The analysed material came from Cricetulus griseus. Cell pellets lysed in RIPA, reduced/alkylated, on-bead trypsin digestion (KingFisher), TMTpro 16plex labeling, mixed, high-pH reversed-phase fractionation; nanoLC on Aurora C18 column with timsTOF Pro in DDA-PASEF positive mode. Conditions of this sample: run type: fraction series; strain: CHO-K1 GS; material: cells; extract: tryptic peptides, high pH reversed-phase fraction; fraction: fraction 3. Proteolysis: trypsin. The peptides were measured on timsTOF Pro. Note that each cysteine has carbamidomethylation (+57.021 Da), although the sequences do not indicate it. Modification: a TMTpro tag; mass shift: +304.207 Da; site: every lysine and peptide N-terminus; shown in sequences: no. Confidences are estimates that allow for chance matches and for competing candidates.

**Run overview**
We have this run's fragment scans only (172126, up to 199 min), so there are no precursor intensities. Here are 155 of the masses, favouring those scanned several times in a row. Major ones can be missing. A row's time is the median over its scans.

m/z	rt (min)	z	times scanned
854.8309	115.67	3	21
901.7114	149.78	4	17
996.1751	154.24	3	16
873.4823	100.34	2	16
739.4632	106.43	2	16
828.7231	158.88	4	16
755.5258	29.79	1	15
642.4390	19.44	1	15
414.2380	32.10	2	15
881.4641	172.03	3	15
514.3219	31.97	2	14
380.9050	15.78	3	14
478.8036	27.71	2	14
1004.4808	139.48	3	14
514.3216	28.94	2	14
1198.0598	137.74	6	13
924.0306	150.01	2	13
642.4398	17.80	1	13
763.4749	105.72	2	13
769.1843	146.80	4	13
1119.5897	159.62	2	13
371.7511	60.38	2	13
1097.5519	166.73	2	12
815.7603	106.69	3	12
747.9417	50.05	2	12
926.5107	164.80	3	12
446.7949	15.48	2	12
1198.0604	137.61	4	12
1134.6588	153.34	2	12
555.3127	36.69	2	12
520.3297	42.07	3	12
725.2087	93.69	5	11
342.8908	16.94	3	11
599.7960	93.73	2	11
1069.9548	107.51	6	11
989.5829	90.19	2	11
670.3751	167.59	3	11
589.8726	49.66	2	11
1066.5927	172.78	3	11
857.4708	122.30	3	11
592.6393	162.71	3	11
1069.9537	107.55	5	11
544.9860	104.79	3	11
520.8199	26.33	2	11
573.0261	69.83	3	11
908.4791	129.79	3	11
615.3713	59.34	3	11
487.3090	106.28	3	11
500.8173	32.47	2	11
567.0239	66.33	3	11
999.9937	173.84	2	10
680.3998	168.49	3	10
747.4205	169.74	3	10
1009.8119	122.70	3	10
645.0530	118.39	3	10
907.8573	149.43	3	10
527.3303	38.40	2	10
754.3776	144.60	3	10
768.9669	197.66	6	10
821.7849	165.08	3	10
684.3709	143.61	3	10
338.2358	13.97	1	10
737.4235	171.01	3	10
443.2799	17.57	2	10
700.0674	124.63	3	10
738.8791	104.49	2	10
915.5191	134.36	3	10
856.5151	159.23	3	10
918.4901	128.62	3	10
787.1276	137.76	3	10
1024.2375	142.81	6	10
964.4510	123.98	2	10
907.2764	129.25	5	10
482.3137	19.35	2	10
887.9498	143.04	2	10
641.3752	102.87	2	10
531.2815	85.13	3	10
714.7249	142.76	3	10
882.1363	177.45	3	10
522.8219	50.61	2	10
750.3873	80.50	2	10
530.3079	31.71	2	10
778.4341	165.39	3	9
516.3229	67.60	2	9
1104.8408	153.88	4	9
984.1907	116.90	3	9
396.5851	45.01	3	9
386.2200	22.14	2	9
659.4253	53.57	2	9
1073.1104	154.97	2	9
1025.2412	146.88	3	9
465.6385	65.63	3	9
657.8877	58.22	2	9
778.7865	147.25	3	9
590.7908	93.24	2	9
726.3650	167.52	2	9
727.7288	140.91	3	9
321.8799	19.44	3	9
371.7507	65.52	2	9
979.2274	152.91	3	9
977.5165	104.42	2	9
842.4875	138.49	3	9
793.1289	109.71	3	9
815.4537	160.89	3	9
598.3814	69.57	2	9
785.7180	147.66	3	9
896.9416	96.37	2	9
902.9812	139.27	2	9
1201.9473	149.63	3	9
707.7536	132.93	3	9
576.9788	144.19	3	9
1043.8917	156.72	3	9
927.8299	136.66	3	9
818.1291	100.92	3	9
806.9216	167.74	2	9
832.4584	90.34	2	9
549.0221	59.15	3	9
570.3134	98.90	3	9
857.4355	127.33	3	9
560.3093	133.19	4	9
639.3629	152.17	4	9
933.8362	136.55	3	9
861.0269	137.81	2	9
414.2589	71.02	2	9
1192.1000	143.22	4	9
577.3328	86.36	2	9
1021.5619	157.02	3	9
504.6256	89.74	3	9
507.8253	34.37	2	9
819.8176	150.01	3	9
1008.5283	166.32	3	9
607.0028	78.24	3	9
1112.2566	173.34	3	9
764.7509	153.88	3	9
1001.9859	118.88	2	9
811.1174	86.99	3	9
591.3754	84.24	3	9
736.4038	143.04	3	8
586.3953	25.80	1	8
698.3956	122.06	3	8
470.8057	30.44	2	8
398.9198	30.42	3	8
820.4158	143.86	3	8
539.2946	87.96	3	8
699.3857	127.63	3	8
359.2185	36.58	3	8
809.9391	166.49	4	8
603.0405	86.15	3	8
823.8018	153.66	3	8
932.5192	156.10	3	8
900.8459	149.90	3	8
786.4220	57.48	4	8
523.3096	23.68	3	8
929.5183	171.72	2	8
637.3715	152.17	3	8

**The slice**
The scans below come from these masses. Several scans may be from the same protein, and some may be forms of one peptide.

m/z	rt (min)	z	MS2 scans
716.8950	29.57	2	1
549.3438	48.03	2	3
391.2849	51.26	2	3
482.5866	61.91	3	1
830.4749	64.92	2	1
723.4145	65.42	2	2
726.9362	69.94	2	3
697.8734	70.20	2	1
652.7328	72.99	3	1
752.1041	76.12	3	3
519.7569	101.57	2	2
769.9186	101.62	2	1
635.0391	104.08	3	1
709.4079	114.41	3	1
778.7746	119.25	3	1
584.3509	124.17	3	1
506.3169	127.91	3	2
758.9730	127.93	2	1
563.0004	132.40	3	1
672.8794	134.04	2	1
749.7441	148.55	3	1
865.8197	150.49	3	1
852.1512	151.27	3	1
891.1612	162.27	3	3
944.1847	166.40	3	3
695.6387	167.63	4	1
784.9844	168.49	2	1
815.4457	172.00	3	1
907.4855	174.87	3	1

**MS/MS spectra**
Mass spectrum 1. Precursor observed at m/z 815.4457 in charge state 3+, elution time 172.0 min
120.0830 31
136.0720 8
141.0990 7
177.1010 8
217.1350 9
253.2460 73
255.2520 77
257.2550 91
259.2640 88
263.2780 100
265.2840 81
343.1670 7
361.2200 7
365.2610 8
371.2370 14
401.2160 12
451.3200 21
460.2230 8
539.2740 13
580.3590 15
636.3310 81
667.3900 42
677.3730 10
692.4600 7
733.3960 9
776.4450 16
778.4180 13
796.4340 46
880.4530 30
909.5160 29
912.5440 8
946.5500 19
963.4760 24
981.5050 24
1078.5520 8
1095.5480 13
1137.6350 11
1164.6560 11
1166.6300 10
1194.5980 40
Ranking:
- MAEPFTNVLDILESEK (confidence 99%)
Peak labels: F immonium = 120.08, y(1) = 451.32, y(2) = 580.36, b(3) = 636.33, y(3) = 667.39, b(4) = 733.40, y(4)-H2O = 778.42, y(4) = 796.43, b(5) = 880.45, y(5) = 909.52, b(6)-H2O = 963.48, b(6) = 981.51, b(7) = 1095.55, y(7) = 1137.64, b(8) = 1194.60

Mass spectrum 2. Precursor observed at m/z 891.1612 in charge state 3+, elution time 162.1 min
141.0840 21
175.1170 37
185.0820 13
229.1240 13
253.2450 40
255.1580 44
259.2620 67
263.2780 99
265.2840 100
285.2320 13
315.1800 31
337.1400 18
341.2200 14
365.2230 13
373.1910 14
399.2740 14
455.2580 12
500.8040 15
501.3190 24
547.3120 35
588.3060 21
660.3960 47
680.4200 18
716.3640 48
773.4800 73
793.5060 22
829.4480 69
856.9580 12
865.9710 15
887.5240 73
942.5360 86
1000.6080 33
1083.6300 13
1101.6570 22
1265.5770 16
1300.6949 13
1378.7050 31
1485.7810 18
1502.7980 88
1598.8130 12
Ranking:
- NQILNLTTDNANILLQIDNAR (confidence 99%)
Peak labels: y(1) = 175.12, b(2) = 547.31, y(5) = 588.31, b(3) = 660.40, y(6) = 716.36, b(4) = 773.48, y(7) = 829.45, b(5) = 887.52, y(8) = 942.54, b(6) = 1000.61, b(7)-H2O = 1083.63, b(7) = 1101.66, b(9)-NH3 = 1300.69, b(11)-NH3 = 1485.78, b(11) = 1502.80

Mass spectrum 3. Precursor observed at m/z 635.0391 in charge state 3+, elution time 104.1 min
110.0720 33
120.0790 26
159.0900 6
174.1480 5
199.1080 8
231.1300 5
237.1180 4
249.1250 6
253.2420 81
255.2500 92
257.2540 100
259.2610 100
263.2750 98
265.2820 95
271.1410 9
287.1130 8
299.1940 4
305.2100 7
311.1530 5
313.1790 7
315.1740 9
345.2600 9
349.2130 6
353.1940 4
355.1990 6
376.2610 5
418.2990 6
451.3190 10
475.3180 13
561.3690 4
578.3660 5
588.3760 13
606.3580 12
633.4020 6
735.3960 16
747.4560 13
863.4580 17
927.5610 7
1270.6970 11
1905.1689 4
Ranking:
- AVMEQIPEIHK (confidence 90%)
Peak labels: H immonium = 110.07, y(1) = 451.32, b(2) = 475.32, a(3) = 578.37, y(2) = 588.38, b(3) = 606.36, b(4) = 735.40, b(5) = 863.46, y(5) = 927.56

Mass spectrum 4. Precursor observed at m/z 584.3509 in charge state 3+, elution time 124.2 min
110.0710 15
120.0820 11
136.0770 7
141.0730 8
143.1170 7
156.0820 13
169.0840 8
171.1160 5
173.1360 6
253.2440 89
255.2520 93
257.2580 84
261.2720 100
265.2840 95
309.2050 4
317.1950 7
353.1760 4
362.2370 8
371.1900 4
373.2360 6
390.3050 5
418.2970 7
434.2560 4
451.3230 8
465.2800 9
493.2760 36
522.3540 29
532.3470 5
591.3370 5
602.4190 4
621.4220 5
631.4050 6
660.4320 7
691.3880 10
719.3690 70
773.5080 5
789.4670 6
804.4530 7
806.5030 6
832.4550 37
Ranking:
- GMPEILGQVAK (confidence 99%)
Peak labels: b(1) = 362.24, y(1) = 451.32, a(2) = 465.28, b(2) = 493.28, y(2) = 522.35, y(3) = 621.42, b(4) = 719.37, y(5)-NH3 = 789.47, y(5) = 806.50, b(5) = 832.46

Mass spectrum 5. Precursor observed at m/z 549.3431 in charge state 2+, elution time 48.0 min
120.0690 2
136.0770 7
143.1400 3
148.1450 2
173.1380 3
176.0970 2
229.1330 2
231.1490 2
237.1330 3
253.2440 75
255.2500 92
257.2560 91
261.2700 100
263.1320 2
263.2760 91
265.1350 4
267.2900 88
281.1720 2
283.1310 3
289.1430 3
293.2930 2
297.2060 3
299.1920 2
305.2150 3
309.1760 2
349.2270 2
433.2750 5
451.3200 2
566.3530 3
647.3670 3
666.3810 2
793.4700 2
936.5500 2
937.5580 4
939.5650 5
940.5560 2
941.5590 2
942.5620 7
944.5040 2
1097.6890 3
Ranking: no peptide assigned

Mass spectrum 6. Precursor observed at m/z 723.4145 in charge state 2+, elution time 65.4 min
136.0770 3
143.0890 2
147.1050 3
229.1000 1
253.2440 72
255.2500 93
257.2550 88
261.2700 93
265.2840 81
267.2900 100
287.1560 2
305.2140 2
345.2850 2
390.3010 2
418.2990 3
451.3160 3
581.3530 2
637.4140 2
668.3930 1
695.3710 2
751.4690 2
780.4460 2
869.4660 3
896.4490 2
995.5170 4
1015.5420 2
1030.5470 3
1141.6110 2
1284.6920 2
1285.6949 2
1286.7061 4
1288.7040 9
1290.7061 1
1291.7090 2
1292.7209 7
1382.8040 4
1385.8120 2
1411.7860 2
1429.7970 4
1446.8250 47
Ranking:
- ASMTNSVK (confidence 90%)
Peak labels: whole tag = 305.21, y(1) = 451.32, y(3) = 637.41, b(4) = 695.37, y(4) = 751.47, b(6) = 896.45, b(7) = 995.52

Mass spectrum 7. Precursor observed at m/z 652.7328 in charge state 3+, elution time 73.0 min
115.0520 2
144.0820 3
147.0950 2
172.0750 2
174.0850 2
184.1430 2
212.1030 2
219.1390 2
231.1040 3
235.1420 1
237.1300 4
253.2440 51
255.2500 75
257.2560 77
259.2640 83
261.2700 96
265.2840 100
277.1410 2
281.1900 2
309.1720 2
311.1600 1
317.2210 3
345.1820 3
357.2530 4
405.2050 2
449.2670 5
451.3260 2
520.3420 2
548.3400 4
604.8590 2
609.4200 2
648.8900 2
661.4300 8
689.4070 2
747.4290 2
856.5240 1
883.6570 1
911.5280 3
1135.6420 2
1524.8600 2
Ranking:
- AKEEAASPLK (confidence 25%)
Peak labels: y(1) = 451.33, b(6)^2+ = 604.86

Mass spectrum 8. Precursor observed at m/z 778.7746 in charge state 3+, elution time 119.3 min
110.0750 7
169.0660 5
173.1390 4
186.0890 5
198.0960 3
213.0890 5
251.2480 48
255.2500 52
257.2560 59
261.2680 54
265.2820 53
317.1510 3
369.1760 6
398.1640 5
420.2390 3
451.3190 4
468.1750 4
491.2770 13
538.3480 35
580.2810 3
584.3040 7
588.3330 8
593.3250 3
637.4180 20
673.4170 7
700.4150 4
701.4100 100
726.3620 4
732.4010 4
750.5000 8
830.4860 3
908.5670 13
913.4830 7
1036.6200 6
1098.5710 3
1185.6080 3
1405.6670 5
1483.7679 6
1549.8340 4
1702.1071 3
Ranking:
- DAPLPDGQSLQGTLVSK (confidence 99%)
Peak labels: int(PDGQ) = 398.16, b(1) = 420.24, y(1) = 451.32, b(2) = 491.28, y(2) = 538.35, b(3) = 588.33, y(3) = 637.42, a(4) = 673.42, b(4) = 701.41, y(4) = 750.50, y(6) = 908.57, b(6) = 913.48, y(7) = 1036.62, b(8) = 1098.57, b(9) = 1185.61, b(12) = 1483.77

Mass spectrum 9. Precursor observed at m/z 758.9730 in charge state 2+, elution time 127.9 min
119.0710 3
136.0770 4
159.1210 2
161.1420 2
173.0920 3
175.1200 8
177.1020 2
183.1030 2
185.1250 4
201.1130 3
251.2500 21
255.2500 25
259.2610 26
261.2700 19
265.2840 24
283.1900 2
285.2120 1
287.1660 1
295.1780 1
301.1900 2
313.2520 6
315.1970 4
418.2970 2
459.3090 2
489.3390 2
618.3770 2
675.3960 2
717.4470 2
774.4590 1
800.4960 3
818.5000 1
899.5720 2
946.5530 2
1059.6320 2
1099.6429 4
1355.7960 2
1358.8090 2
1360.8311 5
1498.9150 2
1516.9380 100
Ranking:
- LAEVTQIAIVR (confidence 90%)
Peak labels: y(1) = 175.12, b(1) = 418.30, b(2) = 489.34, b(3) = 618.38, b(4) = 717.45, y(7) = 800.50, b(5) = 818.50, y(8) = 899.57, b(6) = 946.55, b(7) = 1059.63, y(10) = 1099.64, precursor = 1516.94

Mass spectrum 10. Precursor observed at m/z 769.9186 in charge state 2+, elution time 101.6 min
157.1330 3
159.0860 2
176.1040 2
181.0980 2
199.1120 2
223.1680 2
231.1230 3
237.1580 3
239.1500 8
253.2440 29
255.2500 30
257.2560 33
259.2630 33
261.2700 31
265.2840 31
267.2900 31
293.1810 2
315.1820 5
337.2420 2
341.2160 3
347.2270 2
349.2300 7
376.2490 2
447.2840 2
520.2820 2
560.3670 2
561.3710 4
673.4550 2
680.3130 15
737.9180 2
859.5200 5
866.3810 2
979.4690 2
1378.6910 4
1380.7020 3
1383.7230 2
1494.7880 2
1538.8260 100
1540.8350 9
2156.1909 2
Ranking:
- AAIIADCPTFR (confidence 90%)
Peak labels: b(1) = 376.25, b(2) = 447.28, y(4) = 520.28, b(3) = 560.37, b(4) = 673.46, y(5) = 680.31, b(6) = 859.52, y(7) = 866.38, y(8) = 979.47, precursor = 1538.83

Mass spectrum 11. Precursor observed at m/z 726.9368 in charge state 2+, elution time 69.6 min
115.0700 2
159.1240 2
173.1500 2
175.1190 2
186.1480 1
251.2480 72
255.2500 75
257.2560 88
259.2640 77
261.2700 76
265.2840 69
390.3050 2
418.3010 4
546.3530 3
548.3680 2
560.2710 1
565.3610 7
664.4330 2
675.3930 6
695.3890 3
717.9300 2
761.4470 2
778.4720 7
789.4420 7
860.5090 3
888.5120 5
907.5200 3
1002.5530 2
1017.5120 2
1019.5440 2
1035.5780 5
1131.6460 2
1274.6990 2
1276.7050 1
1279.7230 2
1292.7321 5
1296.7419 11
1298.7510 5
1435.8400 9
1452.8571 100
Ranking:
- LQENVNK (confidence 90%)
Peak labels: a(1) = 390.31, b(1) = 418.30, b(2) = 546.35, y(2) = 565.36, y(3) = 664.43, b(3) = 675.39, precursor-H2O^2+ = 717.93, y(4)-NH3 = 761.45, y(4) = 778.47, b(4) = 789.44, b(5) = 888.51, y(5) = 907.52, b(6) = 1002.55, y(6) = 1035.58, precursor = 1452.86

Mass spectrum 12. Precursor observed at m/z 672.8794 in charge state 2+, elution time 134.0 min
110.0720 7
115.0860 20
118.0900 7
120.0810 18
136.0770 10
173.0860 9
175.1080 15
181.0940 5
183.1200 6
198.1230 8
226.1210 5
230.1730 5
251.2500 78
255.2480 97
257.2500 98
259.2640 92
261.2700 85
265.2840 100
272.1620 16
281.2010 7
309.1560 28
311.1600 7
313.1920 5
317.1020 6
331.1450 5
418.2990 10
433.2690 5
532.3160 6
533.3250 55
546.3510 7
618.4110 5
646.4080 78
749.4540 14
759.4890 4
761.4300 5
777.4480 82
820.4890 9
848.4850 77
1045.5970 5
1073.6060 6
Ranking:
- IDLMAPQPGV (confidence 99%)
Peak labels: y(2) = 175.11, y(3) = 272.16, b(1) = 418.30, b(2) = 533.33, a(3) = 618.41, b(3) = 646.41, a(4) = 749.45, b(4) = 777.45, a(5) = 820.49, b(5) = 848.49, a(7) = 1045.60, b(7) = 1073.61

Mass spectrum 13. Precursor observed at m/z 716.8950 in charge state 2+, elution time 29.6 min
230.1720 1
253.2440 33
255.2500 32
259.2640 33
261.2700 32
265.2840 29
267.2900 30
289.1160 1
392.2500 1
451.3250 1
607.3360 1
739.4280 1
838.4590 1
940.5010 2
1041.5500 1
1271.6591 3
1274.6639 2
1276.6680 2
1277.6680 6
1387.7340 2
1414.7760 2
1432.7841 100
Ranking:
- STGGSGSGSK (confidence 90%)
Peak labels: b(1) = 392.25, y(1) = 451.33, b(4) = 607.34, y(5) = 739.43, y(8) = 940.50, y(9) = 1041.55, precursor = 1432.78

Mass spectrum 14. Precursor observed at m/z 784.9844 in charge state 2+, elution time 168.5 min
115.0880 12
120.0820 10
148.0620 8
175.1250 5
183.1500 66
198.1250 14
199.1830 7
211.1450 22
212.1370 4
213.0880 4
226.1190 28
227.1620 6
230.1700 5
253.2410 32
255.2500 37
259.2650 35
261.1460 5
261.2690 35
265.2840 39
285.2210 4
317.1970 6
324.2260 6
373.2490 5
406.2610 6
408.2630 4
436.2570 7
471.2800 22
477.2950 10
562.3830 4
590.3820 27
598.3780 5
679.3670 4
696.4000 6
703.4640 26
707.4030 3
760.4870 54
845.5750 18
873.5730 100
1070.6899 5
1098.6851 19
Ranking:
- TAILGLPQPLLE (confidence 99%)
Peak labels: y(1) = 148.06, int(LP-CO) = 183.15, int(PQ-CO) = 198.13, int(LP) = 211.15, int(PQ) = 226.12, y(2) = 261.15, int(PLL) = 324.23, b(1) = 406.26, int(LPQP) = 436.26, y(4) = 471.28, b(2) = 477.30, a(3) = 562.38, b(3) = 590.38, y(6)-NH3 = 679.37, y(6) = 696.40, b(4) = 703.46, b(5) = 760.49, a(6) = 845.58, b(6) = 873.57, a(8) = 1070.69, b(8) = 1098.69

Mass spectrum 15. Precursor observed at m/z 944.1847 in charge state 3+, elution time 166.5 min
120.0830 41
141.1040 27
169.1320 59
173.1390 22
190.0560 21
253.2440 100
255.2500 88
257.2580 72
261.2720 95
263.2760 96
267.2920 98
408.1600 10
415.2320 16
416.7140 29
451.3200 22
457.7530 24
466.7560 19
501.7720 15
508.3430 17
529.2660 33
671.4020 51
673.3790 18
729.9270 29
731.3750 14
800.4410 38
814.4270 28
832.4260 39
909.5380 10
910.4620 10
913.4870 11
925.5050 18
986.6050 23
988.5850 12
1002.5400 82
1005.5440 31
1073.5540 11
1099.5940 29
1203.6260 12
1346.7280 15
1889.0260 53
Ranking:
- DPDVTVAPVFLLGESSVEYGK (confidence 90%)
Peak labels: F immonium = 120.08, int(APVF) = 415.23, y(1) = 451.32, y(2) = 508.34, y(3) = 671.40, b(4) = 731.38, y(4) = 800.44, b(5)-H2O = 814.43, b(5) = 832.43, b(6)-H2O = 913.49, b(7) = 1002.54, b(8) = 1099.59

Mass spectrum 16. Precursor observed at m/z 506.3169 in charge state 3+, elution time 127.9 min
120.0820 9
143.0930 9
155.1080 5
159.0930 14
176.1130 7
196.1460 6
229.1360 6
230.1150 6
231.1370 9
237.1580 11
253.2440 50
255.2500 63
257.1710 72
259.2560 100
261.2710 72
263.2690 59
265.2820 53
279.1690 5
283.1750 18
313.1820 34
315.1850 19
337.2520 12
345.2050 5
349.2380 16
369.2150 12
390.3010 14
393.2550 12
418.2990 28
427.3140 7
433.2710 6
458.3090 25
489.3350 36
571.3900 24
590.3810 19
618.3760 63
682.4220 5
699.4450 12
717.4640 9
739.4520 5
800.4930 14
The same neutral mass as scan 9, in a different charge state and at about the same time. Recurring here: scan 9's b(1), b(2), b(3) and y(7).
Ranking:
- LAEVTQIAIVR (confidence 99%)
Peak labels: a(1) = 390.30, b(1) = 418.30, y(4) = 458.31, b(2) = 489.34, y(5) = 571.39, a(3) = 590.38, b(3) = 618.38, y(6)-NH3 = 682.42, y(6) = 699.45, y(7) = 800.49

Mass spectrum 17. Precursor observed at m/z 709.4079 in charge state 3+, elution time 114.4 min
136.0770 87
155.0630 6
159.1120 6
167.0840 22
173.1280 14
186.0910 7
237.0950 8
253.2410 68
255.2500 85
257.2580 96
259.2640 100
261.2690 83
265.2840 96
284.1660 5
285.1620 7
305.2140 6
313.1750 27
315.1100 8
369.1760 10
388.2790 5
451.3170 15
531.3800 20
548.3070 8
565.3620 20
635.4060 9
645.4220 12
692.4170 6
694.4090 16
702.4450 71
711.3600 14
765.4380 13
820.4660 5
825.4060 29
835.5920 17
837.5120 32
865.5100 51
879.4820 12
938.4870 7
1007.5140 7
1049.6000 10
Ranking:
- LINGYPSVVNAENK (confidence 99%)
Peak labels: Y immonium = 136.08, whole tag = 305.21, y(1) = 451.32, b(2) = 531.38, y(2) = 565.36, b(3) = 645.42, y(3) = 694.41, b(4) = 702.45, y(4) = 765.44, a(5) = 837.51, b(5) = 865.51, y(5) = 879.48, b(7) = 1049.60

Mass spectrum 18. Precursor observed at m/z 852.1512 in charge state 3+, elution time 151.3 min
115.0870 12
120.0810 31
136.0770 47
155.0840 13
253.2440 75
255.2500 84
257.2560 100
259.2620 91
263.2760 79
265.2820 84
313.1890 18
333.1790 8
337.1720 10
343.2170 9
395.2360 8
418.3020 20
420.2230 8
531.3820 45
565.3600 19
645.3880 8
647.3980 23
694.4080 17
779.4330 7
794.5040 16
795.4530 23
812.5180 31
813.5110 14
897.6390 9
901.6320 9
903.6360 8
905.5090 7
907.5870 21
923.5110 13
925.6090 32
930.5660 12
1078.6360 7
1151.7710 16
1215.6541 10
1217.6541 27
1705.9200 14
Ranking:
- ILPPSLLISDDYQTENK (confidence 99%)
Peak labels: Y immonium = 136.08, b(1) = 418.30, b(2) = 531.38, y(2) = 565.36, y(3) = 694.41, b(5)-H2O = 794.50, y(4) = 795.45, b(5) = 812.52, y(5)-H2O = 905.51, b(6)-H2O = 907.59, y(5) = 923.51, b(6) = 925.61, b(8) = 1151.77

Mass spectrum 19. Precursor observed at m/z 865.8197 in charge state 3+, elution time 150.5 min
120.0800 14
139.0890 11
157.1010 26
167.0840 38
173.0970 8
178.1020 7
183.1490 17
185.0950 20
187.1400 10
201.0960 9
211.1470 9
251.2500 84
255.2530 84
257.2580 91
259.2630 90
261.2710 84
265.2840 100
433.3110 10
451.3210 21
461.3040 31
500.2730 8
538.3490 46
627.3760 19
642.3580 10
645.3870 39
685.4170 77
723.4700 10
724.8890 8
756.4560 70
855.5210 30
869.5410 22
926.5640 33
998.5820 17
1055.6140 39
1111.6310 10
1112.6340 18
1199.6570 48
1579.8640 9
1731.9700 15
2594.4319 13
Ranking:
- GVPSPLAEGSPSTLELAFSK (confidence 99%)
Peak labels: F immonium = 120.08, a(2) = 433.31, y(1) = 451.32, b(2) = 461.30, y(2) = 538.35, b(4)-H2O = 627.38, b(4) = 645.39, y(3) = 685.42, y(4) = 756.46, b(6) = 855.52, y(5) = 869.54, b(7) = 926.56, y(6) = 998.58, b(8) = 1055.61, b(9) = 1112.63, b(10) = 1199.66, b(14)-H2O = 1579.86

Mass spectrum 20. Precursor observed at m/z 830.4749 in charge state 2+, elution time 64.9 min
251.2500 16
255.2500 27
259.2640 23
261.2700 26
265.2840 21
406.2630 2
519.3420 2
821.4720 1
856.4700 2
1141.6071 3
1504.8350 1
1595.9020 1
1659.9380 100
Ranking:
- TLPSTSSSGSK (confidence 90%)
Peak labels: b(1) = 406.26, b(2) = 519.34, precursor-H2O^2+ = 821.47, y(6) = 856.47, y(9) = 1141.61, precursor = 1659.94

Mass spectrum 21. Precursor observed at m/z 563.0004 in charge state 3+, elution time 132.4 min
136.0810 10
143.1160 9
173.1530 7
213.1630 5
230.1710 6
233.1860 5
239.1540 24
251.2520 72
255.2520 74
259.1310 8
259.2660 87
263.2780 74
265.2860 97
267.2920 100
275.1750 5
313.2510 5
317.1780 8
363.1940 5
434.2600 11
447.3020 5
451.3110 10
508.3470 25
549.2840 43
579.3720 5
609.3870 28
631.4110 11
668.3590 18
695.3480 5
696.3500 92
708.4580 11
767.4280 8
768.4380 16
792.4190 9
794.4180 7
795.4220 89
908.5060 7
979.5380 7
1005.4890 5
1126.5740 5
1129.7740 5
Ranking:
- EDFVLAVTGK (confidence 99%)
Peak labels: b(1) = 434.26, y(1) = 451.31, y(2) = 508.35, b(2) = 549.28, y(3) = 609.39, a(3) = 668.36, b(3) = 696.35, y(4) = 708.46, a(4) = 767.43, b(4) = 795.42, b(5) = 908.51, b(6) = 979.54

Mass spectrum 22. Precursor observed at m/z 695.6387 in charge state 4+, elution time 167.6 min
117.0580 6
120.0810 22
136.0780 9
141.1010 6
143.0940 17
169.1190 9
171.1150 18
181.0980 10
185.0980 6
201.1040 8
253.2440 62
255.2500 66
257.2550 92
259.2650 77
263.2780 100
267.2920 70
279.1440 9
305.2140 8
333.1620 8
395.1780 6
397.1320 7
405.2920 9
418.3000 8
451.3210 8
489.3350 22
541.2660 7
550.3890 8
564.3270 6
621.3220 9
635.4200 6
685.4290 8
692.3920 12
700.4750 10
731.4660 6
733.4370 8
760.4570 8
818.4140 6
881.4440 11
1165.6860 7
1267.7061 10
Ranking:
- TGTQFLIYTSSMEVVGPNVK (confidence 60%)
Peak labels: F immonium = 120.08, Y immonium = 136.08, whole tag = 305.21, y(1) = 451.32, y(2) = 550.39, b(3) = 564.33, b(4) = 692.39

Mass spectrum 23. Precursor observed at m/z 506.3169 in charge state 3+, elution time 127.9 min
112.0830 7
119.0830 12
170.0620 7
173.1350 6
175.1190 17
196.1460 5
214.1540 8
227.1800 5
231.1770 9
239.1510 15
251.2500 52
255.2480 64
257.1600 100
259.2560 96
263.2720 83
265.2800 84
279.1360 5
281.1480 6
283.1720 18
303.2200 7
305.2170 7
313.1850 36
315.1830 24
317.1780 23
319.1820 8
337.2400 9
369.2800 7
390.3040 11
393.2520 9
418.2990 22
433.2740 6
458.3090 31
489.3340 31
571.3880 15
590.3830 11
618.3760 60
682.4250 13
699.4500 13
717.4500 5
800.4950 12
Same precursor as scan 16 and at about the same time. Shared peaks include scan 16's b(1), b(2), b(3), y(4), y(5), y(6) and y(7).
Ranking:
- LAEVTQIAIVR (confidence 99%)
Peak labels: y(1) = 175.12, y(2)-NH3 = 257.16, int(QIA) = 313.19, a(1) = 390.30, b(1) = 418.30, y(4) = 458.31, b(2) = 489.33, y(5) = 571.39, a(3) = 590.38, b(3) = 618.38, y(6)-NH3 = 682.43, y(6) = 699.45, b(4) = 717.45, y(7) = 800.50

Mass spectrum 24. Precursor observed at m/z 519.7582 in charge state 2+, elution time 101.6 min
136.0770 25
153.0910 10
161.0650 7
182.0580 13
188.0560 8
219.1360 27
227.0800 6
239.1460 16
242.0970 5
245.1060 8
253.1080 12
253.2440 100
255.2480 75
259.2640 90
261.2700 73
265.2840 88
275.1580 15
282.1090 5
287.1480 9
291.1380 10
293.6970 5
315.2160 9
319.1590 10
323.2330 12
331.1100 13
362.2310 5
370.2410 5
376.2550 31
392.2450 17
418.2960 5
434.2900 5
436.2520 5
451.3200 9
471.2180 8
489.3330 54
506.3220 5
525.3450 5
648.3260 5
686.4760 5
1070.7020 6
Ranking: not identified

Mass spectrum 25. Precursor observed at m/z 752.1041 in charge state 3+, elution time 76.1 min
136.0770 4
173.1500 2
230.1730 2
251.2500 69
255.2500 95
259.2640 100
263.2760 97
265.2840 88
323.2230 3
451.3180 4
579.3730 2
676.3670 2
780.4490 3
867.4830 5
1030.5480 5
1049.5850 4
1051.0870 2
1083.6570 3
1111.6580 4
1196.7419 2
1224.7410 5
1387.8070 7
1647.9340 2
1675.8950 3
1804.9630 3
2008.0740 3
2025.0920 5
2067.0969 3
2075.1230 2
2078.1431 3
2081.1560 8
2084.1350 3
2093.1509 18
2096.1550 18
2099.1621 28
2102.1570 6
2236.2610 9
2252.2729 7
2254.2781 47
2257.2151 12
Ranking: no peptide assigned

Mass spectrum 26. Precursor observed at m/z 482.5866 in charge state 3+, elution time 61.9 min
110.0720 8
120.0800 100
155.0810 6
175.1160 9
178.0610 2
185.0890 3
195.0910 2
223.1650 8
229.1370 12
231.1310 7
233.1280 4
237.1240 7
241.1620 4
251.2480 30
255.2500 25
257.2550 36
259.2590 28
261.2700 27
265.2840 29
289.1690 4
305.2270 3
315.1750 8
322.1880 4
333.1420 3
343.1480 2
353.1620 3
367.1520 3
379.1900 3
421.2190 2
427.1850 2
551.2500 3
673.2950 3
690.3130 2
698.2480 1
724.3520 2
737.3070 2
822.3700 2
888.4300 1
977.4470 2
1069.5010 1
Ranking:
- FATDRNDFR (confidence 95%)
Peak labels: F immonium = 120.08, y(1) = 175.12, y(2) = 322.19, y(4) = 551.25, y(6) = 822.37, y(8)-NH3 = 977.45

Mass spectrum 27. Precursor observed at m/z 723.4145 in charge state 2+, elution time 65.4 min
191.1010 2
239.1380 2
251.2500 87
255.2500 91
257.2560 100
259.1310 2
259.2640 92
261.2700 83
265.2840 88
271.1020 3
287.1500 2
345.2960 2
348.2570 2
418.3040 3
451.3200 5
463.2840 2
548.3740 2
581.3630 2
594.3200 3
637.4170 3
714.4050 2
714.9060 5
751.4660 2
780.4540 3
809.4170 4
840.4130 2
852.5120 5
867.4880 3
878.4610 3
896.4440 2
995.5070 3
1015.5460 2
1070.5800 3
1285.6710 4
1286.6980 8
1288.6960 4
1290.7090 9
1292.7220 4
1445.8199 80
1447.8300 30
Same precursor as scan 6 and at about the same time. Recurring here: that scan's b(6), b(7), y(1), y(3) and y(4).
Ranking:
- ASMTNSVK (confidence 90%)
Peak labels: a(1) = 348.26, y(1) = 451.32, b(2) = 463.28, b(3) = 594.32, y(3) = 637.42, precursor-H2O^2+ = 714.41, precursor-NH3^2+ = 714.91, y(4) = 751.47, b(5) = 809.42, y(5) = 852.51, b(6) = 896.44, b(7) = 995.51, y(7) = 1070.58, precursor = 1445.82

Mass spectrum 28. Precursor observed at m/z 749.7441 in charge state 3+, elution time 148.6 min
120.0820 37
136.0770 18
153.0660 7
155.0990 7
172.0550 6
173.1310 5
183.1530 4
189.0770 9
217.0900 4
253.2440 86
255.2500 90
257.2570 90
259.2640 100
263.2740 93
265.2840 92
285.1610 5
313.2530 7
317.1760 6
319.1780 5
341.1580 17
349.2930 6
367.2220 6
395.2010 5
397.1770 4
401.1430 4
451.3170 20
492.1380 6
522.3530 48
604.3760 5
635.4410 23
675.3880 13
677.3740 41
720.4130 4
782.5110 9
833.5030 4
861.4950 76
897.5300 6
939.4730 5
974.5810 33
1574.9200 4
Ranking:
- GLSDALICTDDFIAK (confidence 99%)
Peak labels: F immonium = 120.08, y(1) = 451.32, int(CTDD) = 492.14, y(2) = 522.35, y(3) = 635.44, b(4) = 677.37, y(4) = 782.51, a(6) = 833.50, b(6) = 861.50, y(5) = 897.53, b(7) = 974.58

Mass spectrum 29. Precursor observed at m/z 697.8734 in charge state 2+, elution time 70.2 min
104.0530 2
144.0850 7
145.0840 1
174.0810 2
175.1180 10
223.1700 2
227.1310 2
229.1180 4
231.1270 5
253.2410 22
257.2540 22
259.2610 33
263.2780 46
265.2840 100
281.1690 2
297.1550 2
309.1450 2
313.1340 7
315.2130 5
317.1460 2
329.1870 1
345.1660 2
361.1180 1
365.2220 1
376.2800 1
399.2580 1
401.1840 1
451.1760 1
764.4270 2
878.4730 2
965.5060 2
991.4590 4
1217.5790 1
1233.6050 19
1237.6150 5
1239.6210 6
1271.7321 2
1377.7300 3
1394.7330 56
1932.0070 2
Ranking:
- VTMQNLNDR (confidence 90%)
Peak labels: M immonium = 104.05, y(1) = 175.12, b(4) = 764.43, b(5) = 878.47, y(8) = 991.46, precursor = 1394.73

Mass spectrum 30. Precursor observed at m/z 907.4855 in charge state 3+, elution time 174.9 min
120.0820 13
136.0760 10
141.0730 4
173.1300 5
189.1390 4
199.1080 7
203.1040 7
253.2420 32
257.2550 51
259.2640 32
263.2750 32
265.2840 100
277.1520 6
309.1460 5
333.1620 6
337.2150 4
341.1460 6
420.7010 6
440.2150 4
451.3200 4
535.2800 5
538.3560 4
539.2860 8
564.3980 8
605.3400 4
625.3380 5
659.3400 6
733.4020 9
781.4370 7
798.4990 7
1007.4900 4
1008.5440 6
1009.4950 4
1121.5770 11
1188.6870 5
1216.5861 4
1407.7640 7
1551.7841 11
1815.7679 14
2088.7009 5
Ranking:
- ADLEM(+15.99)QIESLTEELAYLK (confidence 90%)
Peak labels: Y immonium = 136.08, y(1) = 451.32, y(2) = 564.40, b(4) = 733.40, y(4) = 798.50, b(7) = 1121.58, b(11) = 1551.78

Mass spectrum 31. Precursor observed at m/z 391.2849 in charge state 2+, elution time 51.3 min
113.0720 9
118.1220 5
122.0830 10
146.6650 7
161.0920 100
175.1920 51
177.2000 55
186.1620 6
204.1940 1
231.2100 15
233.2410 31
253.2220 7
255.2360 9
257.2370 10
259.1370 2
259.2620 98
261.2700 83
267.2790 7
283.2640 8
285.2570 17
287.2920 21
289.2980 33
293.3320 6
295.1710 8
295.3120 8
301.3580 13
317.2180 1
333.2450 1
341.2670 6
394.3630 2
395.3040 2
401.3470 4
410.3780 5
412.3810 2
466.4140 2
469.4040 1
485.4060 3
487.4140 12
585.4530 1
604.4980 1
Ranking: unidentified

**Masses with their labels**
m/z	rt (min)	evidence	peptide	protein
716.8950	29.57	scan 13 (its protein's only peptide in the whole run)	STGGSGSGSK	Dnajc2 (rests on one peptide)
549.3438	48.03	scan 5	not assigned	-
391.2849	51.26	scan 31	not assigned	-
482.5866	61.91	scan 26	FATDRNDFR	Tomm6
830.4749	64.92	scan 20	TLPSTSSSGSK	Nfic
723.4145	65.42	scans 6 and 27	ASMTNSVK	Xpo5
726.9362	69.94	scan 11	LQENVNK	Xpo5
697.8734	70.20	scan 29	VTMQNLNDR	KRT10 of Homo sapiens (or a close relative), a contaminant
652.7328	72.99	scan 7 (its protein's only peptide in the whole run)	AKEEAASPLK (only a guess)	Rere, if the peptide is right (rests on one peptide)
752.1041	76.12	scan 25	not assigned	-
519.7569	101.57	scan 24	not assigned	-
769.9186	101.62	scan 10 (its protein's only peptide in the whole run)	AAIIADCPTFR	Eif4g3 (rests on one peptide)
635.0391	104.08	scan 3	AVMEQIPEIHK	Xpo5
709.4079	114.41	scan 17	LINGYPSVVNAENK	Paxbp1
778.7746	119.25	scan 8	DAPLPDGQSLQGTLVSK	Med1
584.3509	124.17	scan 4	GMPEILGQVAK	Tti2
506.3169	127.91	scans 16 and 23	LAEVTQIAIVR	Xpo5
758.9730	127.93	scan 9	LAEVTQIAIVR	Xpo5
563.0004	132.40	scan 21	EDFVLAVTGK	Nfic
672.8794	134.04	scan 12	IDLMAPQPGV	Tomm6
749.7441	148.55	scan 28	GLSDALICTDDFIAK	Med1
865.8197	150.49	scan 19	GVPSPLAEGSPSTLELAFSK	Tti2
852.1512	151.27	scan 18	ILPPSLLISDDYQTENK	Tti2
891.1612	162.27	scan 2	NQILNLTTDNANILLQIDNAR	KRT10 of Homo sapiens (or a close relative), a contaminant
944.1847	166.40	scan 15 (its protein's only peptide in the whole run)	DPDVTVAPVFLLGESSVEYGK	Fads3 (rests on one peptide)
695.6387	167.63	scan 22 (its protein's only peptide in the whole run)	TGTQFLIYTSSMEVVGPNVK (uncertain)	Hsd3b7, if the peptide is right (rests on one peptide)
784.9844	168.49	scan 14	TAILGLPQPLLE	Xpo5
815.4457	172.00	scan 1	MAEPFTNVLDILESEK	Xpo5
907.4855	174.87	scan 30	ADLEM(+15.99)QIESLTEELAYLK	KRT10 of Homo sapiens (or a close relative), a contaminant

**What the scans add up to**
- Scans 1, 3, 6, 9, 11, 14, 16, 23 and 27: 6 peptides of Exportin-5 (Xpo5, G3HYU7). These scans cover residues 54-64, 197-203, 400-407, 795-822 and 1113-1123 of its 1204 residues.
- Scans 2, 29 and 30: 3 peptides of Keratin, type I cytoskeletal 10 (KRT10, P13645, Homo sapiens), a common contaminant. These scans cover residues 148-156, 208-228 and 267-284 of its 584 residues.
- Scans 4, 18 and 19: 3 peptides of TELO2 interacting protein 2 (Tti2, A0A8C2M6D1). These scans cover residues 12-31, 78-88 and 249-265 of its 534 residues.
- Scans 8 and 28: 2 peptides of Mediator of RNA polymerase II transcription subunit 1 (Med1, G3H5X2). These scans cover residues 379-395 and 482-496 of its 1581 residues.
- Scans 12 and 26: 2 peptides of Mitochondrial import receptor subunit TOM6 homolog (Tomm6, A0A061IPA8). These scans cover residues 34-42 and 65-74 of its 74 residues.
- Scans 20 and 21: 2 peptides of Nuclear factor 1 (Nfic, A0A9J7G7N0). These scans cover residues 90-99 and 272-282 of its 441 residues.